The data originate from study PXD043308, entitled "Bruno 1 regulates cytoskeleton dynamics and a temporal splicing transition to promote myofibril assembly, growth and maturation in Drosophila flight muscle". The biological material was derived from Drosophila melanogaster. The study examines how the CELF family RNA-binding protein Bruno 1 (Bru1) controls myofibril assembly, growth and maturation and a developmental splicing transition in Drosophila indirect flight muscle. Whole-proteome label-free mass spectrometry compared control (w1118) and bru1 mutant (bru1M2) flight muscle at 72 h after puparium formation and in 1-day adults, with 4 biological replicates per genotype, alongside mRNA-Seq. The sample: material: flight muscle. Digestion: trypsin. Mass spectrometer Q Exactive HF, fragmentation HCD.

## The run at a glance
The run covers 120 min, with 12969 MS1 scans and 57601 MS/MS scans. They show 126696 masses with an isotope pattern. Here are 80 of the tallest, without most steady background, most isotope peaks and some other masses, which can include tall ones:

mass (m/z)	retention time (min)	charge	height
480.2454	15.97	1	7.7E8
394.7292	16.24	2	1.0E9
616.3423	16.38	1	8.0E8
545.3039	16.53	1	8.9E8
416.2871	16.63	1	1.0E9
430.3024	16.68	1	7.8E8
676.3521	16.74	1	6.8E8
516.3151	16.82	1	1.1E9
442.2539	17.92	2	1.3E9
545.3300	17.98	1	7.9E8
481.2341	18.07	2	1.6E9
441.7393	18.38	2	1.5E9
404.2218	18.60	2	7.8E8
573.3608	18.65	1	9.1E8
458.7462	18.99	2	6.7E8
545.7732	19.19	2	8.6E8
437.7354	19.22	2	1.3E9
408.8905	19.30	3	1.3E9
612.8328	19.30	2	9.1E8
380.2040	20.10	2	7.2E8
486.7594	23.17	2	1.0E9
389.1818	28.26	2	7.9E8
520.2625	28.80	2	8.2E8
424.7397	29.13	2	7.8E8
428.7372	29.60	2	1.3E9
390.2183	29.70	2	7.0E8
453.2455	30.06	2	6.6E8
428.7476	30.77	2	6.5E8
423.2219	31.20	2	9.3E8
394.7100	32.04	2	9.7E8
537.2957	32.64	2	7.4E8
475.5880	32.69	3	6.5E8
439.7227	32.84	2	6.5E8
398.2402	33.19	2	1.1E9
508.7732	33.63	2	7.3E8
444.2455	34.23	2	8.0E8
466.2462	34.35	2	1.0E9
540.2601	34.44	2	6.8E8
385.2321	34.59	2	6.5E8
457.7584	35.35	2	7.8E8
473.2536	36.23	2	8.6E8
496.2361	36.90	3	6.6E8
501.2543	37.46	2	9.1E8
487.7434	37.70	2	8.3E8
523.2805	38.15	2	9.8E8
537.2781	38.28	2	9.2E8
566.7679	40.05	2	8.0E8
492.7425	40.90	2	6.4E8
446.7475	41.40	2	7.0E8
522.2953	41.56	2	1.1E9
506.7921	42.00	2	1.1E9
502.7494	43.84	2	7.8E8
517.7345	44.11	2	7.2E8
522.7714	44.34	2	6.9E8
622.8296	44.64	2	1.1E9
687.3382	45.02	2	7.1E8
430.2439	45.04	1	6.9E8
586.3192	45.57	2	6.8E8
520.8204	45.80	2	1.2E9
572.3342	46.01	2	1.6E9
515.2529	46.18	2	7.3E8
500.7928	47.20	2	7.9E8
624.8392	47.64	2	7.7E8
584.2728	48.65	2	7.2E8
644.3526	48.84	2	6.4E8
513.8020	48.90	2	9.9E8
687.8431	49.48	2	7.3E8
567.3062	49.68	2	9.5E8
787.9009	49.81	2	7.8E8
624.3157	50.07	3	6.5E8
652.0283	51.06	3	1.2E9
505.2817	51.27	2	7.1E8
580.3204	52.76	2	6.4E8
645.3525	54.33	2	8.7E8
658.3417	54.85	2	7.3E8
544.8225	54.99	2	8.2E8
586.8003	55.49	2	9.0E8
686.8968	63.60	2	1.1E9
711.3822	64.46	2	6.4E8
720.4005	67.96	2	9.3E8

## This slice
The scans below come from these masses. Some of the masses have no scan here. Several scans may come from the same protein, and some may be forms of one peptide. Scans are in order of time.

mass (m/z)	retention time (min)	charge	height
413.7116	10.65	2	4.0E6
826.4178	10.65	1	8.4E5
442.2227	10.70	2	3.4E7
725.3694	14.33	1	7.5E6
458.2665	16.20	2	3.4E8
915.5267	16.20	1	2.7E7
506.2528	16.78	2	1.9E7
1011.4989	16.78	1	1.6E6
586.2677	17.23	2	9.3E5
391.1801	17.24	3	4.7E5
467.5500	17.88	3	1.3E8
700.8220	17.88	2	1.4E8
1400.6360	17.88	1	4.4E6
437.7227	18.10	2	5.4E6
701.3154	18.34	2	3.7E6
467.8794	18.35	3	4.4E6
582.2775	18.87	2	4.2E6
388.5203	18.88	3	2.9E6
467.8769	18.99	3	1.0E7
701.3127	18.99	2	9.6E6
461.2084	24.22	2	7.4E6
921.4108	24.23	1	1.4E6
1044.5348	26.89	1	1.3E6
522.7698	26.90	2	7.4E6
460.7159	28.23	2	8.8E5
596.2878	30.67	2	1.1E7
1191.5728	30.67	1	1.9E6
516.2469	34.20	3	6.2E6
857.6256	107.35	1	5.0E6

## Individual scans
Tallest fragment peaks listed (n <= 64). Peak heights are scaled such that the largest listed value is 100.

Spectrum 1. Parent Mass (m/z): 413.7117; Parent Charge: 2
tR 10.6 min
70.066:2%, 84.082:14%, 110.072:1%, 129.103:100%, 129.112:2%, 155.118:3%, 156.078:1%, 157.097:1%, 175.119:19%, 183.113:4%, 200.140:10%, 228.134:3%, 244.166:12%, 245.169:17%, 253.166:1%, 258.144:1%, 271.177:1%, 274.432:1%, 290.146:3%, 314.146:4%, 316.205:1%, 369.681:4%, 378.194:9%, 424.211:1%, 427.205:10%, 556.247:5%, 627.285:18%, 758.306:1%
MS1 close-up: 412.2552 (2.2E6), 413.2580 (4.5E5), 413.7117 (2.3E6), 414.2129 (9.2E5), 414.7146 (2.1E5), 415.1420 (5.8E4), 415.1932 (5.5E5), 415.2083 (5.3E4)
Best match: AKAEHDR 99%
Fragment assignments: imm K-NH3 84.082 | imm H 110.072 | imm R 129.112 | y1 175.119 | b2-NH3 183.113 | b2 200.140 | b3-H2O 253.166 | b3 271.177 | y2 290.146 | y5(2+) 314.146 | y6-NH3(2+) 369.681 | y6(2+) 378.194 | y3 427.205 | y4 556.247 | y5 627.285

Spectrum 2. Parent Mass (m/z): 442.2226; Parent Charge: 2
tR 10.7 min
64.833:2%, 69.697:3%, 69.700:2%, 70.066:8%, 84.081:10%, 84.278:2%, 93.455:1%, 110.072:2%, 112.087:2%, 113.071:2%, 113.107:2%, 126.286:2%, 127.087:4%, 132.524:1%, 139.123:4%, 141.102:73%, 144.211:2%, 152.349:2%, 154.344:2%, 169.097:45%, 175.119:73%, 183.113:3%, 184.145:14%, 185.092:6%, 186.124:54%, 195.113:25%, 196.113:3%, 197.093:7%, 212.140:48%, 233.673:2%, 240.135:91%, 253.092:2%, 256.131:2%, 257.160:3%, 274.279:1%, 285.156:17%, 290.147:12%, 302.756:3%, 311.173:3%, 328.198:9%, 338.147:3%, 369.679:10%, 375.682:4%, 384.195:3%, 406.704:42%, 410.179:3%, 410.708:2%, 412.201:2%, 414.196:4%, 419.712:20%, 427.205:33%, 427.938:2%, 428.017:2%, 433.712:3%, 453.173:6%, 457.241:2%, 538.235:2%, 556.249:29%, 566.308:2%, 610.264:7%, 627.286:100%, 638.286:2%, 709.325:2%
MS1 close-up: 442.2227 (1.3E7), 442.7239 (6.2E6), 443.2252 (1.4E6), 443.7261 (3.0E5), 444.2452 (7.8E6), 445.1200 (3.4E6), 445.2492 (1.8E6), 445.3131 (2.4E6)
Relative to scan 1, the neutral mass is about 57.02 Da heavier. Shared peaks include scan 1's y1, y2, y3, y4 and y5. Moved by the same mass, divided by the ion's charge: scan 1's b2 to 257.160, b3 to 328.198, y6(2+) to 406.704.
Best match: AK(cam)AEHDR 70%
Fragment assignments: imm H 110.072 | imm R-NH3 112.087 | y1 175.119 | b2-NH3 240.135 | internal-HD 253.092 | b2 257.160 | y2 290.147 | b3-NH3 311.173 | b3 328.198 | internal-AEH 338.147 | y6(2+) 406.704 | y3-NH3 410.179 | y3 427.205 | precursor-NH3(2+) 433.712 | internal-AEHD 453.173 | b4 457.241 | y4-H2O 538.235 | y4 556.249 | y5-NH3 610.264 | y5 627.286 | b6 709.325

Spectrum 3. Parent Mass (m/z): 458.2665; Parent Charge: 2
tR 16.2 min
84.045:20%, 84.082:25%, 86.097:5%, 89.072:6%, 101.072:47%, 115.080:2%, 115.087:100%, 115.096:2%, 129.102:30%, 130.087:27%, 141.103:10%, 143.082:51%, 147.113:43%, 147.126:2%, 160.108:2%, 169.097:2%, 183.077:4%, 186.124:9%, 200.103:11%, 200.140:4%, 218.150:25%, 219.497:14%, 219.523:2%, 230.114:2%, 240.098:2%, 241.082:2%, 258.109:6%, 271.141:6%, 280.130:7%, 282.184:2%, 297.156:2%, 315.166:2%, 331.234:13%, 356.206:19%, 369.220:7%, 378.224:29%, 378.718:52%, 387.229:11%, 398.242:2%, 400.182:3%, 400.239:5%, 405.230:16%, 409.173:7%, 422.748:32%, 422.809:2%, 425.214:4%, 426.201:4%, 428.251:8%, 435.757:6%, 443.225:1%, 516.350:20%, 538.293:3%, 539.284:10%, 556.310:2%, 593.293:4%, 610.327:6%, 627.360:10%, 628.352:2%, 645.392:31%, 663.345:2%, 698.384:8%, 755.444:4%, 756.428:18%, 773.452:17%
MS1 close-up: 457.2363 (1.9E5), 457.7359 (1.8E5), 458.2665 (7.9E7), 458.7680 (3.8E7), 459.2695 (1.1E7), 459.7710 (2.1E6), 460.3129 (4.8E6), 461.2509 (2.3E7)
Best match: AAQEK(cam)IAK 90%
Fragment assignments: imm E-H2O 84.045 | imm K-NH3 84.082 | imm L/I 86.097 | imm Q 101.072 | a2 115.087 | y1-H2O 129.102 | y1-NH3 130.087 | b2 143.082 | y1 147.113 | internal-AQ 200.103 | y2-H2O 200.140 | y2 218.150 | internal-QE-CO 230.114 | internal-QE-H2O 240.098 | internal-QE 258.109 | b3 271.141 | internal-EK(cam)-H2O 297.156 | internal-EK(cam) 315.166 | y3 331.234 | y6-H2O(2+) 378.224 | y6-NH3(2+) 378.718 | y6(2+) 387.229 | b4 400.182 | y7(2+) 422.748 | internal-QEK(cam)-H2O 425.214 | internal-EK(cam)I 428.251 | internal-QEK(cam) 443.225 | y4 516.350 | internal-QEK(cam)I 556.310 | y5 645.392 | b6 698.384 | y6-H2O 755.444 | y6-NH3 756.428 | y6 773.452

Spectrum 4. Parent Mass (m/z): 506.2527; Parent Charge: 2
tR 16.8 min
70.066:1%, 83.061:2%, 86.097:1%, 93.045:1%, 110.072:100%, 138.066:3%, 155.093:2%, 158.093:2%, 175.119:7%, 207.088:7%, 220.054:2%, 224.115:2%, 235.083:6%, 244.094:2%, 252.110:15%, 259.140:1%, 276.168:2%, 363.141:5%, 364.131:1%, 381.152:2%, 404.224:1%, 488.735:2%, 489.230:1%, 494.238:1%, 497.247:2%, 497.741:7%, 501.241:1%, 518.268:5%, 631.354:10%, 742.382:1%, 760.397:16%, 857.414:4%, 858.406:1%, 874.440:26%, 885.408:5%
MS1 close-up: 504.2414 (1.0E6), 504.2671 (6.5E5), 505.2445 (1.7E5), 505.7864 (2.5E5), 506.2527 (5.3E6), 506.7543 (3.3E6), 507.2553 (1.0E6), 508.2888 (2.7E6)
Best match: HNELNQTR 99%
Fragment assignments: imm L/I 86.097 | imm H 110.072 | y1-NH3 158.093 | y1 175.119 | a2 224.115 | b2-NH3 235.083 | internal-NE 244.094 | b2 252.110 | y2-NH3 259.140 | y2 276.168 | b3-H2O 363.141 | b3 381.152 | y3 404.224 | b4 494.238 | precursor-H2O(2+) 497.247 | precursor-NH3(2+) 497.741 | y4-NH3 501.241 | y4 518.268 | y5 631.354 | y6-H2O 742.382 | y6 760.397 | y7-NH3 857.414 | y7 874.440

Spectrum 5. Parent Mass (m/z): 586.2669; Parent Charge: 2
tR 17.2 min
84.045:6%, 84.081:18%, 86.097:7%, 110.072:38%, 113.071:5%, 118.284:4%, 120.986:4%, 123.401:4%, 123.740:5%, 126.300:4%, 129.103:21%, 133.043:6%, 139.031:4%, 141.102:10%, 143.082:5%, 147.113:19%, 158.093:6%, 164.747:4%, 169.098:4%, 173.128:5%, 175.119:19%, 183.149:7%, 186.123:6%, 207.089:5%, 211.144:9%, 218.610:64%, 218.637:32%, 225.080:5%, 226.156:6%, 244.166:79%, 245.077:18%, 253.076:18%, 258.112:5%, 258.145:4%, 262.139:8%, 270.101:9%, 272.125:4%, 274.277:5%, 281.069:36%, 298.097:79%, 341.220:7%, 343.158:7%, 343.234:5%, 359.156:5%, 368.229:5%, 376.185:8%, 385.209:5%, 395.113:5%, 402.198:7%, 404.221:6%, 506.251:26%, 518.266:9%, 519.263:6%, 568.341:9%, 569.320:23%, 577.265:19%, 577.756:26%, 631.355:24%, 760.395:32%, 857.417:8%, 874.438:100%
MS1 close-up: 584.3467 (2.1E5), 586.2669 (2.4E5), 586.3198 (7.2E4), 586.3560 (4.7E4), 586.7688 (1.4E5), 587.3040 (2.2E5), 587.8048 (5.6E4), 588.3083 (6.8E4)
Against scan 4, the neutral mass is about 160.03 Da heavier. Shared peaks include that scan's y1, y3, y4, y5, y6 and y7.
Best match: C(cam)HNELNQTR 99%
Fragment assignments: imm E-H2O 84.045 | imm L/I 86.097 | imm H 110.072 | a1 133.043 | y1-NH3 158.093 | y1 175.119 | a2 270.101 | b2 298.097 | b3-NH3 395.113 | y3 404.221 | y8(2+) 506.251 | y4 518.266 | precursor-H2O(2+) 577.265 | precursor-NH3(2+) 577.756 | y5 631.355 | y6 760.395 | y7-NH3 857.417 | y7 874.438

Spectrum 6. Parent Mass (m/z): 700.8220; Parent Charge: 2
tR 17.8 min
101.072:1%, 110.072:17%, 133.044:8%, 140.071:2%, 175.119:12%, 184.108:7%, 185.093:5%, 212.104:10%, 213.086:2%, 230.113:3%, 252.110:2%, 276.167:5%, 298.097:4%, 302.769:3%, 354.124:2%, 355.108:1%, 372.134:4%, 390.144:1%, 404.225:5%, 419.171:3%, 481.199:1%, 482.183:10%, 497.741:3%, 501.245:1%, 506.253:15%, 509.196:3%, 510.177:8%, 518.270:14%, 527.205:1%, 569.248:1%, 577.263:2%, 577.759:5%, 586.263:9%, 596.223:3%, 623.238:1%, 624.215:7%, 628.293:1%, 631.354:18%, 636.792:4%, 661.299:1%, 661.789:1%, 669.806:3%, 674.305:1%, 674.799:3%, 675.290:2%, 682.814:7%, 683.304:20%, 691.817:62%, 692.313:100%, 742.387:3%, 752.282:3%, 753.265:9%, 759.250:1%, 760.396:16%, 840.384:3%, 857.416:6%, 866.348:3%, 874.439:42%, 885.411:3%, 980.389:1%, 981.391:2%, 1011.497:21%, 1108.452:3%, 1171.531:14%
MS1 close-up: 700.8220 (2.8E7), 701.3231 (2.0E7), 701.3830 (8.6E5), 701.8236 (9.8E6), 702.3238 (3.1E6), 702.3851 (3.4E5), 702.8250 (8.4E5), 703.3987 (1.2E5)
Compared with scan 5, this peptide measures about 229.11 Da heavier. Shared peaks include that scan's y1, y3, y4, y5, y6, y7 and y8(2+). Shifted by that mass: that scan's b2 to 527.205 (b4 here).
Best match: QTC(cam)HNELNQTR 99%
Fragment assignments: a1 101.072 | imm H 110.072 | imm C(cam) 133.044 | y1 175.119 | b2-H2O 212.104 | b2-NH3 213.086 | b2 230.113 | internal-HN 252.110 | y2 276.167 | internal-C(cam)H 298.097 | b3-H2O 372.134 | b3 390.144 | y3 404.225 | y8-NH3(2+) 497.741 | y4-NH3 501.245 | y8(2+) 506.253 | b4-H2O 509.196 | b4-NH3 510.177 | y4 518.270 | b4 527.205 | y9-H2O(2+) 577.263 | y9-NH3(2+) 577.759 | y9(2+) 586.263 | b5-H2O 623.238 | b5-NH3 624.215 | y5 631.354 | y10(2+) 636.792 | precursor-H2O(2+) 691.817 | precursor-NH3(2+) 692.313 | y6-H2O 742.387 | b6-H2O 752.282 | b6-NH3 753.265 | y6 760.396 | y7-NH3 857.416 | b7-NH3 866.348 | y7 874.439 | b8-NH3 980.389 | b8-NH3 M+1 981.391 | y8 1011.497 | b9-NH3 1108.452 | y9 1171.531

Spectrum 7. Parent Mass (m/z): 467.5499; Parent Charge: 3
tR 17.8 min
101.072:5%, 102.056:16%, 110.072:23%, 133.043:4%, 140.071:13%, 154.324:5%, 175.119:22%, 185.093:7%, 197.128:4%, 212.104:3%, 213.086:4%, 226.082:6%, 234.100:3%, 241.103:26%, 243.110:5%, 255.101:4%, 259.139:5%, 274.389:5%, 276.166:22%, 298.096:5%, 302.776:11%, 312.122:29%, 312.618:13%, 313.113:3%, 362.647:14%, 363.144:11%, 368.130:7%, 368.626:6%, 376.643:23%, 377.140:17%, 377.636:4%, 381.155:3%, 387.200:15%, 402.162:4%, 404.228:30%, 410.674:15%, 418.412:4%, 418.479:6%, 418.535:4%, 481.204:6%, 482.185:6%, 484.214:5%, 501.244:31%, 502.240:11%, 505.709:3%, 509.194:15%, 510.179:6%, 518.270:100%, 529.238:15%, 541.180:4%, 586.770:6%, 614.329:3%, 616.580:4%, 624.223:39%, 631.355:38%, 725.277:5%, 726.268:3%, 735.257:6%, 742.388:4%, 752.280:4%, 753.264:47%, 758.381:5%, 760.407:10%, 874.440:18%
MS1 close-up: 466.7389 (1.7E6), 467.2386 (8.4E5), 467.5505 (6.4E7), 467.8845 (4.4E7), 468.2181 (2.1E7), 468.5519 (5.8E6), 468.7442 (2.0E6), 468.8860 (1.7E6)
Same neutral mass as scan 6, at another charge and at about the same time. Shared peaks include that scan's y1, y2, y3, y4, y5 and y7.
Best match: QTC(cam)HNELNQTR 99%
Fragment assignments: a1 101.072 | imm E 102.056 | imm H 110.072 | imm C(cam) 133.043 | y1 175.119 | b2-H2O 212.104 | b2-NH3 213.086 | internal-NQ 243.110 | b4-H2O(2+) 255.101 | y2-NH3 259.139 | y2 276.166 | internal-C(cam)H 298.096 | b5-H2O(2+) 312.122 | b5-NH3(2+) 312.618 | internal-HNE-H2O 363.144 | b6-H2O(2+) 376.643 | b6-NH3(2+) 377.140 | internal-HNE 381.155 | y3-NH3 387.200 | y3 404.228 | y4-NH3 501.244 | b4-H2O 509.194 | b4-NH3 510.179 | y4 518.270 | internal-C(cam)HNE 541.180 | y5-NH3 614.329 | b5-NH3 624.223 | y5 631.355 | y6-H2O 742.388 | b6-H2O 752.280 | b6-NH3 753.264 | y7 874.440

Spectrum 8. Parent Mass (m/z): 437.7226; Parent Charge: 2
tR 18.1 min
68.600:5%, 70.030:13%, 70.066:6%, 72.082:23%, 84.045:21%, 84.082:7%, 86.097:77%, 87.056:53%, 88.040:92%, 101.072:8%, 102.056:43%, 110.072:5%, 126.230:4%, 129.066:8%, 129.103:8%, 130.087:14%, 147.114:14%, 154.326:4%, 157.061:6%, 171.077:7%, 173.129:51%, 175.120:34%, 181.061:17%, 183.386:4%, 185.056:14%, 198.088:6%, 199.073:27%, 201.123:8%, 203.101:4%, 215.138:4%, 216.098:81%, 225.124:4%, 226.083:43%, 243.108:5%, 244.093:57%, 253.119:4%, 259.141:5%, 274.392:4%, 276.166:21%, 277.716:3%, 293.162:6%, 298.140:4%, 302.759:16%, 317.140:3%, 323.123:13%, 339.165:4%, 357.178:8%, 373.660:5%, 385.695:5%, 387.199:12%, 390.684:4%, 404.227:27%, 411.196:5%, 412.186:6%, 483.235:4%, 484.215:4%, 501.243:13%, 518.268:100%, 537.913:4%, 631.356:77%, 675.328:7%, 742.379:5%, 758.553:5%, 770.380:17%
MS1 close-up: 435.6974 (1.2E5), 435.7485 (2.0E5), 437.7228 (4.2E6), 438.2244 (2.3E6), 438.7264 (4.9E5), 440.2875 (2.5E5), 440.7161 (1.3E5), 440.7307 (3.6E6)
Compared with scan 4, the neutral mass is about 137.06 Da lighter. Recurring here: that scan's y1, y2, y3, y4 and y5. Moved by the same mass: that scan's b3 to 244.093 (b2 here), b4 to 357.178 (b3 here).
Best match: NELNQTR 98%
Fragment assignments: imm E-H2O 84.045 | imm L/I 86.097 | a1 87.056 | imm Q 101.072 | imm E 102.056 | y1 175.120 | a2 216.098 | b2-H2O 226.083 | internal-NQ 243.108 | b2 244.093 | y2-NH3 259.141 | y2 276.166 | b3-H2O 339.165 | b3 357.178 | y3-NH3 387.199 | y3 404.227 | y4-NH3 501.243 | y4 518.268 | y5 631.356 | y6-H2O 742.379

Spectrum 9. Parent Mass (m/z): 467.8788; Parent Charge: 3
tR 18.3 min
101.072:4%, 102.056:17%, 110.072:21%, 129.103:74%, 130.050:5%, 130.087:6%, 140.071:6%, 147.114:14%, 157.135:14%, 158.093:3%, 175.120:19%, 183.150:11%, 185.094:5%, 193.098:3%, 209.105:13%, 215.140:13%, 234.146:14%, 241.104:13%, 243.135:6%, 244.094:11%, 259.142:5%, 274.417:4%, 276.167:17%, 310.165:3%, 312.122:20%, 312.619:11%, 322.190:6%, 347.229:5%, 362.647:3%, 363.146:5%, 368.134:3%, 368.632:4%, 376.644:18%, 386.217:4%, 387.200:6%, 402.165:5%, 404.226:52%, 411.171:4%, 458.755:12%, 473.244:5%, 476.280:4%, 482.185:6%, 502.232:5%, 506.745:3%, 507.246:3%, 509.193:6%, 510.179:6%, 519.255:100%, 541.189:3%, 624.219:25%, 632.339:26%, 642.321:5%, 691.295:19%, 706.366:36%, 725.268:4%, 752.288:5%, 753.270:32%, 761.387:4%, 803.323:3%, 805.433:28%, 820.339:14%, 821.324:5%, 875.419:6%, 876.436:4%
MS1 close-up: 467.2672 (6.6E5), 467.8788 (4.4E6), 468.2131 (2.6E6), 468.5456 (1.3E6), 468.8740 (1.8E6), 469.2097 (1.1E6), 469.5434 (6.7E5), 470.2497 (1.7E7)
Relative to scan 6, the neutral mass is about 0.99 Da heavier. The peaks in common include that scan's y1, y2 and y3. Moved by the same mass, divided by the ion's charge: that scan's y4 to 519.255, y5 to 632.339, y6 to 761.387, y7 to 875.419, y8(2+) to 506.745.
Best match: QTC(cam)HNELN(deam)QTR 99%
Fragment assignments: a1 101.072 | imm E 102.056 | imm H 110.072 | y1-NH3 158.093 | y1 175.120 | internal-EL-CO 215.140 | internal-EL 243.135 | internal-NE 244.094 | y2-NH3 259.142 | y2 276.167 | b5-H2O(2+) 312.122 | b6-H2O(2+) 376.644 | y3-H2O 386.217 | y3-NH3 387.200 | y3 404.226 | y4-NH3 502.232 | y8(2+) 506.745 | y8(2+) M+1 507.246 | b4-H2O 509.193 | b4-NH3 510.179 | y4 519.255 | b5-NH3 624.219 | y5 632.339 | b6-H2O 752.288 | b6-NH3 753.270 | y6 761.387 | y7 875.419

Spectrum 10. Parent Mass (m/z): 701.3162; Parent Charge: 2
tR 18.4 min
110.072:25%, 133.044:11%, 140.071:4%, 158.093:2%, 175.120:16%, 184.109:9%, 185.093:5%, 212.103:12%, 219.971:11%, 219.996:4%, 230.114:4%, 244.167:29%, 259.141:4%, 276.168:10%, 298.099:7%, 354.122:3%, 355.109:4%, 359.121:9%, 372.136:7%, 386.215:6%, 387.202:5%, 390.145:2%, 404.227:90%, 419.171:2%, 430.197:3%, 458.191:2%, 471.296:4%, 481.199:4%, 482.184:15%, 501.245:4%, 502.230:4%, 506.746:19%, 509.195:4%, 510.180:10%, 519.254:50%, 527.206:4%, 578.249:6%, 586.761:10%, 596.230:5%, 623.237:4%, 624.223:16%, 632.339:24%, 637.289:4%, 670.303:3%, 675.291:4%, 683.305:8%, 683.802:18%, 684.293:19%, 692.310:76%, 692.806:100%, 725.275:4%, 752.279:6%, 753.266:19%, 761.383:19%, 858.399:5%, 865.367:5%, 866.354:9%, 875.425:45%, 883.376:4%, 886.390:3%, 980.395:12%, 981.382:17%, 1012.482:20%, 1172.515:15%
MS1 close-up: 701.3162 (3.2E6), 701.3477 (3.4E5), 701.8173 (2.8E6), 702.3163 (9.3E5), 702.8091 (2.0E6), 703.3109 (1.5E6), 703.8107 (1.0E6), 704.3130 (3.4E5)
Same neutral mass as scan 9, at another charge and at about the same time. Shared peaks include that scan's y1, y2, y3, y4, y5, y6, y7 and y8(2+).
Best match: QTC(cam)HNELN(deam)QTR 99%
Fragment assignments: imm H 110.072 | imm C(cam) 133.044 | y1-NH3 158.093 | y1 175.120 | b2-H2O 212.103 | b2 230.114 | y2-NH3 259.141 | y2 276.168 | internal-C(cam)H 298.099 | b3-H2O 372.136 | y3-H2O 386.215 | y3-NH3 387.202 | b3 390.145 | y3 404.227 | y4-H2O 501.245 | y4-NH3 502.230 | y8(2+) 506.746 | b4-H2O 509.195 | b4-NH3 510.180 | y4 519.254 | b4 527.206 | y9-NH3(2+) 578.249 | y9(2+) 586.761 | b5-H2O 623.237 | b5-NH3 624.223 | y5 632.339 | y10(2+) 637.289 | precursor-H2O(2+) 692.310 | precursor-NH3(2+) 692.806 | b6-H2O 752.279 | b6-NH3 753.266 | y6 761.383 | y7-NH3 858.399 | b7-H2O 865.367 | b7-NH3 866.354 | y7 875.425 | b7 883.376 | b8-H2O 980.395 | b8-NH3 981.382 | y8 1012.482 | y9 1172.515

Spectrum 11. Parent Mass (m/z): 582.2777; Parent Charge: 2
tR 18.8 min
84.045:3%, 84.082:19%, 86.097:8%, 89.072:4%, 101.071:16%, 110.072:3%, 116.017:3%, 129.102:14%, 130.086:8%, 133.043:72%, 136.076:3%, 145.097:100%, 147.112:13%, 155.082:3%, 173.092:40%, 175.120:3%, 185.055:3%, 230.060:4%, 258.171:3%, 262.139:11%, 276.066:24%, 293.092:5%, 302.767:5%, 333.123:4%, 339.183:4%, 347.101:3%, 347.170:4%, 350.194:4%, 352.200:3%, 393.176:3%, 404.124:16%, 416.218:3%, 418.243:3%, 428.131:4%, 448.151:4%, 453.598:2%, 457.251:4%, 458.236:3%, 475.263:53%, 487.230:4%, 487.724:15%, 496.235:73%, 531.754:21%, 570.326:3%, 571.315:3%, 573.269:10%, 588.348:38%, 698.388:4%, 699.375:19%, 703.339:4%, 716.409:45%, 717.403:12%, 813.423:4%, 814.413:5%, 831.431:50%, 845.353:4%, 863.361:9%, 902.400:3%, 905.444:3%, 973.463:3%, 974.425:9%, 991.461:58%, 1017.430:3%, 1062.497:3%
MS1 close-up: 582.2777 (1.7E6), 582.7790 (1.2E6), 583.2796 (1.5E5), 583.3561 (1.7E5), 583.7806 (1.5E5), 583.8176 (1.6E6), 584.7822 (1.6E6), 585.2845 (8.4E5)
Best match: TAC(cam)DQLGRDK 99%
Fragment assignments: imm Q-NH3 84.045 | imm K-NH3 84.082 | imm L/I 86.097 | imm Q 101.071 | y1-H2O 129.102 | y1-NH3 130.086 | imm C(cam) 133.043 | a2 145.097 | y1 147.112 | b2-H2O 155.082 | b2 173.092 | y2 262.139 | internal-C(cam)D 276.066 | b3 333.123 | internal-AC(cam)D 347.101 | y6-NH3(2+) 350.194 | internal-C(cam)DQ 404.124 | y7(2+) 416.218 | y3 418.243 | b4 448.151 | y4-H2O 457.251 | y4-NH3 458.236 | y4 475.263 | y8-H2O(2+) 487.230 | y8-NH3(2+) 487.724 | y8(2+) 496.235 | y9(2+) 531.754 | y5-NH3 571.315 | precursor-H2O(2+) 573.269 | y5 588.348 | y6-H2O 698.388 | y6-NH3 699.375 | y6 716.409 | y7-H2O 813.423 | y7-NH3 814.413 | y7 831.431 | y8-H2O 973.463 | y8-NH3 974.425 | y8 991.461 | b9 1017.430 | y9 1062.497

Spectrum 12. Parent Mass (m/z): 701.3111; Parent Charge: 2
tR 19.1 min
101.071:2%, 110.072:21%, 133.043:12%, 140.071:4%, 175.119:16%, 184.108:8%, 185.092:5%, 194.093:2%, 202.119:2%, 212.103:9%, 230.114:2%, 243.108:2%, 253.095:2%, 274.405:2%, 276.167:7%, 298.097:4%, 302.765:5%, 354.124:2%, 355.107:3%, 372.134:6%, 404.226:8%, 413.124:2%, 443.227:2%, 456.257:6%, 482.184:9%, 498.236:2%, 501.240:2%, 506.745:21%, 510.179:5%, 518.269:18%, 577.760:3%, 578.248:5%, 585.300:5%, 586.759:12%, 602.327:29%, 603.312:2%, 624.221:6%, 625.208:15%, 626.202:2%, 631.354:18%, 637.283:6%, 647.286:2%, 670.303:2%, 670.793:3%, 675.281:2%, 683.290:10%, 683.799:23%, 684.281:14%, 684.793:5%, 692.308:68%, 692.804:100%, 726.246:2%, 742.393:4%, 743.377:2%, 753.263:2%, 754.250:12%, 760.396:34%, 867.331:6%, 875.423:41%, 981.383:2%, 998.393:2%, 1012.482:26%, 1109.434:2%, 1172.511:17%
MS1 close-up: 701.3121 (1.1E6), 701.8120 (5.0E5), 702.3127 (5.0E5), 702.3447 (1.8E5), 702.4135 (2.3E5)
Same neutral mass as scan 9, in a different charge state. A modification may sit on another residue here, which would move the fragments between the two sites. The peaks in common include scan 9's y1, y2, y3, y7 and y8(2+).
Best match: QTC(cam)HN(deam)ELNQTR 99%
Fragment assignments: a1 101.071 | imm H 110.072 | imm C(cam) 133.043 | y1 175.119 | a2 202.119 | b2-H2O 212.103 | b2 230.114 | internal-NQ 243.108 | internal-HN(deam) 253.095 | y2 276.167 | internal-C(cam)H 298.097 | b3-H2O 372.134 | y3 404.226 | internal-C(cam)HN(deam) 413.124 | y8-NH3(2+) 498.236 | y4-NH3 501.240 | y8(2+) 506.745 | b4-NH3 510.179 | y4 518.269 | y9-H2O(2+) 577.760 | y9-NH3(2+) 578.248 | y9(2+) 586.759 | b5-H2O 624.221 | b5-NH3 625.208 | y5 631.354 | y10(2+) 637.283 | precursor-H2O(2+) 692.308 | precursor-NH3(2+) 692.804 | b6-H2O 753.263 | b6-NH3 754.250 | y6 760.396 | b7-NH3 867.331 | y7 875.423 | b8-NH3 981.383 | b8 998.393 | y8 1012.482 | b9-NH3 1109.434 | y9 1172.511

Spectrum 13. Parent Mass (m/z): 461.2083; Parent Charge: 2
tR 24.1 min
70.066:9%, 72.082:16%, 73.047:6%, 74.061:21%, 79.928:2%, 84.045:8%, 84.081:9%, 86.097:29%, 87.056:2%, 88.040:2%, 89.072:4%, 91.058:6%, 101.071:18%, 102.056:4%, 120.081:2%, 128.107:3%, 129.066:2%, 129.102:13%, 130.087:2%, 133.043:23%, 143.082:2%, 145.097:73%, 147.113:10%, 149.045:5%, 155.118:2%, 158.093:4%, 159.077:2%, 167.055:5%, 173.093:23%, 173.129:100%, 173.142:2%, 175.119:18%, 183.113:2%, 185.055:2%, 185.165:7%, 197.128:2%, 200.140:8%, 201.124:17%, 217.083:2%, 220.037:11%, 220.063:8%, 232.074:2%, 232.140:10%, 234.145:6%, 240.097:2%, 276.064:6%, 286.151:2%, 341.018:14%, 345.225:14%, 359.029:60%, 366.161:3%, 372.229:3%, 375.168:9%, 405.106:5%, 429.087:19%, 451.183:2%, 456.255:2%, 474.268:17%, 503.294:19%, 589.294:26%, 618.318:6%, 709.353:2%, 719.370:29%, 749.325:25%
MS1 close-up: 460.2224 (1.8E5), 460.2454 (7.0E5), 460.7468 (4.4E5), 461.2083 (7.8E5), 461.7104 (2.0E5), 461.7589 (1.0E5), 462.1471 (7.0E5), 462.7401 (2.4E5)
Against scan 11, this peptide measures about 242.14 Da lighter. Shared peaks include that scan's b2. Moved by the same mass, divided by the ion's charge: scan 11's y6 to 474.268 (y4 here), y7 to 589.294 (y5 here), y8 to 749.325 (y6 here), y8(2+) to 375.168 (y6(2+) here).
Best match: TAC(cam)DQ(deam)LGR 99%
Fragment assignments: a1 74.061 | imm L/I 86.097 | imm D 88.040 | imm C(cam) 133.043 | a2 145.097 | y1-NH3 158.093 | b2 173.093 | y1 175.119 | y2 232.140 | y3 345.225 | y6-H2O(2+) 366.161 | y6(2+) 375.168 | internal-C(cam)DQ(deam) 405.106 | y4-H2O 456.255 | y4 474.268 | y5 589.294 | y6 749.325

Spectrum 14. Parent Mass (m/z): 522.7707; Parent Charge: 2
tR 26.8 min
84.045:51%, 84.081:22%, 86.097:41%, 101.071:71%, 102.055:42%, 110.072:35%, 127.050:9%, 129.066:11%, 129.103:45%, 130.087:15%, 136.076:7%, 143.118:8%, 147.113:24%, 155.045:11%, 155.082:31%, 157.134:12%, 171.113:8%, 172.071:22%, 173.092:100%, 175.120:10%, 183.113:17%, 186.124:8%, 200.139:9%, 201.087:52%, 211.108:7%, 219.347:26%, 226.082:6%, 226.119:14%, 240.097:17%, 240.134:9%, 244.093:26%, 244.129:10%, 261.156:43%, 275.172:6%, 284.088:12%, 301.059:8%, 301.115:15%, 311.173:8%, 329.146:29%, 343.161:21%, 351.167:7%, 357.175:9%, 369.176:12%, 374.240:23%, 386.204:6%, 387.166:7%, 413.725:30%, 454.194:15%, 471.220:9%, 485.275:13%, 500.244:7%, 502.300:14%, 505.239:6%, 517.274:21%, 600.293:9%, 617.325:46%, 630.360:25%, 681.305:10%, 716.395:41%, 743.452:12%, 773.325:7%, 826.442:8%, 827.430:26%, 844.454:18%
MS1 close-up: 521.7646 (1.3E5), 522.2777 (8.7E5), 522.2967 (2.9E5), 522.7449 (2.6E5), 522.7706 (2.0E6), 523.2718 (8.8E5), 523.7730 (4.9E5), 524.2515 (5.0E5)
Best match: AEQVDQLNK 99%
Fragment assignments: imm E-H2O 84.045 | imm K-NH3 84.081 | imm L/I 86.097 | imm Q 101.071 | imm E 102.055 | y1-H2O 129.103 | y1-NH3 130.087 | y1 147.113 | a2 173.092 | b2 201.087 | internal-DQ 244.093 | y2-NH3 244.129 | y2 261.156 | b3 329.146 | internal-QVD 343.161 | internal-EQV 357.175 | y3 374.240 | y7-H2O(2+) 413.725 | internal-QVDQ 471.220 | y4-NH3 485.275 | y4 502.300 | y5 617.325 | y6 716.395 | y7-H2O 826.442 | y7-NH3 827.430 | y7 844.454

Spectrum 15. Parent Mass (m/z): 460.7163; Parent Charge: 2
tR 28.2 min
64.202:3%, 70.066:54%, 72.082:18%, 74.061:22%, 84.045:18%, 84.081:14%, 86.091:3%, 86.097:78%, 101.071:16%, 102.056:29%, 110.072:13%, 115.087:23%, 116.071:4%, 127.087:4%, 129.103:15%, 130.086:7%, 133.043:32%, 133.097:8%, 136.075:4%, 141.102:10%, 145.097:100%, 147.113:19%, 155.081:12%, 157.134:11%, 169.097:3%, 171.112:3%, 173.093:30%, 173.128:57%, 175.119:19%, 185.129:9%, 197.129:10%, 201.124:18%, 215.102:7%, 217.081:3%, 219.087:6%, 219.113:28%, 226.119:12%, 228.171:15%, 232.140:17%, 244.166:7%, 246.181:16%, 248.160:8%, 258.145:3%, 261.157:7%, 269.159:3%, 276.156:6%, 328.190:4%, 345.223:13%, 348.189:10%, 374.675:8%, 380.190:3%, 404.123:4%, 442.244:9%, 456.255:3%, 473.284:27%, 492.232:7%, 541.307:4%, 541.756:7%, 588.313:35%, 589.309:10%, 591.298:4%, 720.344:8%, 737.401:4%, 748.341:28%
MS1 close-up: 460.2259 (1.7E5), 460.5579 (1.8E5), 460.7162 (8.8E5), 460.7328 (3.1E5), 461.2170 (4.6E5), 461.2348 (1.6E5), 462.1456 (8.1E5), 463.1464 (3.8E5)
Relative to scan 13, the neutral mass is about 0.98 Da lighter. The peaks in common include scan 13's b2, y1, y2 and y3. Moved by the same mass, divided by the ion's charge: scan 13's y4 to 473.284, y5 to 588.313, y6 to 748.341, y6(2+) to 374.675.
Best match: TAC(cam)DQLGR 99%
Fragment assignments: a1 74.061 | imm Q-NH3 84.045 | imm L/I 86.097 | imm Q 101.071 | imm C(cam) 133.043 | a2 145.097 | b2-H2O 155.081 | b2 173.093 | y1 175.119 | y2 232.140 | y3 345.223 | y6(2+) 374.675 | internal-C(cam)DQ 404.123 | y4-NH3 456.255 | y4 473.284 | y5 588.313 | y6 748.341

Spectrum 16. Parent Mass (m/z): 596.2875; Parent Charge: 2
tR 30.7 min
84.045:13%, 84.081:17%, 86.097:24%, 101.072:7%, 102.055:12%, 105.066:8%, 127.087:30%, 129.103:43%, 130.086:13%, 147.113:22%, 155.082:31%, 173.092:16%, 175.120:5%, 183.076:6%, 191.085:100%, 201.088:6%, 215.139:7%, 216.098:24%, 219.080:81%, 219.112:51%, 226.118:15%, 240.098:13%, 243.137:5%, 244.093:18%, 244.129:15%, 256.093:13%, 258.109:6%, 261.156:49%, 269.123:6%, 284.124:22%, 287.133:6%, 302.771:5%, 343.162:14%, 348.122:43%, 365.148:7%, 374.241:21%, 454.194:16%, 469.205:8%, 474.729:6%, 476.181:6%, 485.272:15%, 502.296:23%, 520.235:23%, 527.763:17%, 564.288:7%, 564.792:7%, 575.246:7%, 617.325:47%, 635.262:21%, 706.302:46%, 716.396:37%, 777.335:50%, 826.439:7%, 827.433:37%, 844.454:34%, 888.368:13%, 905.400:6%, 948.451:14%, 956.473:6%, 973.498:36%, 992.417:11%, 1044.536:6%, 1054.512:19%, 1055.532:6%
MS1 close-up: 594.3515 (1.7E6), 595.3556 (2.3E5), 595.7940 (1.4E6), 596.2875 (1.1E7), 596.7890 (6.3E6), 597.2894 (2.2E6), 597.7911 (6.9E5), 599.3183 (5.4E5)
Compared with scan 14, this peptide measures about 147.03 Da heavier. The peaks in common include scan 14's y1, y2, y3, y4, y5, y6 and y7. Shifted by that mass: that scan's b2 to 348.122 (b3 here), b3 to 476.181 (b4 here).
Best match: M(ox)AEQVDQLNK 99%
Fragment assignments: imm E-H2O 84.045 | imm K-NH3 84.081 | imm L/I 86.097 | imm Q 101.072 | imm E 102.055 | y1-H2O 129.103 | y1-NH3 130.086 | y1 147.113 | b2-CH4SO 155.082 | internal-AE-CO 173.092 | internal-AE-H2O 183.076 | a2 191.085 | internal-AE 201.088 | internal-DQ-CO 216.098 | b2 219.080 | internal-EQ-H2O 240.098 | internal-DQ 244.093 | y2-NH3 244.129 | internal-EQ 258.109 | y2 261.156 | b3-CH4SO 284.124 | internal-QVD 343.162 | b3 348.122 | y3 374.241 | b4 476.181 | y4-NH3 485.272 | y4 502.296 | precursor-CH4SO(2+) 564.288 | precursor-CH4SO(2+) M+1 564.792 | b5 575.246 | y5 617.325 | y6 716.396 | y7-H2O 826.439 | y7-NH3 827.433 | y7 844.454 | y8-NH3 956.473 | y8 973.498 | y9 1044.536

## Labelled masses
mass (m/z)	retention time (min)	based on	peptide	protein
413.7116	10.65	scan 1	AKAEHDR	Mhc
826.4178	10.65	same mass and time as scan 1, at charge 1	AKAEHDR	Mhc
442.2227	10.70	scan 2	AK(cam)AEHDR (uncertain)	Mhc, if the peptide is right
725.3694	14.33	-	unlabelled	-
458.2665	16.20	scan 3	AAQEK(cam)IAK	Mhc
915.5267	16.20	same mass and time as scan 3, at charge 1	AAQEK(cam)IAK	Mhc
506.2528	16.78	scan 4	HNELNQTR	Mhc
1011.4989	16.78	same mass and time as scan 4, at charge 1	HNELNQTR	Mhc
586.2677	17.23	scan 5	C(cam)HNELNQTR	Mhc
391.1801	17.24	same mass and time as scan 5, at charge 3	C(cam)HNELNQTR	Mhc
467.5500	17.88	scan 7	QTC(cam)HNELNQTR	Mhc
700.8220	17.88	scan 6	QTC(cam)HNELNQTR	Mhc
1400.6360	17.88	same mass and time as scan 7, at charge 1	QTC(cam)HNELNQTR	Mhc
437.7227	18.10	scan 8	NELNQTR	Mhc
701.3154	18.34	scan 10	QTC(cam)HNELN(deam)QTR	Mhc
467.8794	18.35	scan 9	QTC(cam)HNELN(deam)QTR	Mhc
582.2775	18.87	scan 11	TAC(cam)DQLGRDK	Mhc
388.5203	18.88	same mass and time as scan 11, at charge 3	TAC(cam)DQLGRDK	Mhc
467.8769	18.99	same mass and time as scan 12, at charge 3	QTC(cam)HN(deam)ELNQTR	Mhc
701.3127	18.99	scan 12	QTC(cam)HN(deam)ELNQTR	Mhc
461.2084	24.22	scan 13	TAC(cam)DQ(deam)LGR	Mhc
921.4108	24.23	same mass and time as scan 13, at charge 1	TAC(cam)DQ(deam)LGR	Mhc
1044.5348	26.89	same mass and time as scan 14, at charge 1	AEQVDQLNK	Mhc
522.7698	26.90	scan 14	AEQVDQLNK	Mhc
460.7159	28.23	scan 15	TAC(cam)DQLGR	Mhc
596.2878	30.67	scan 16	M(ox)AEQVDQLNK	Mhc
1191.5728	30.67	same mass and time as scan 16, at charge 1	M(ox)AEQVDQLNK	Mhc
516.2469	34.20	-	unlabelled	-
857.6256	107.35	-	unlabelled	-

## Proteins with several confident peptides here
- Scans 1, 3, 4, 5, 6, 7, 8, 9, 10, 11, 12, 13, 14, 15 and 16: 10 peptides of Myosin heavy chain, muscle (Mhc, P05661). These scans cover residues 1202-1211 and 1214-1249 of its 1962 residues. Scan 2 may belong here too.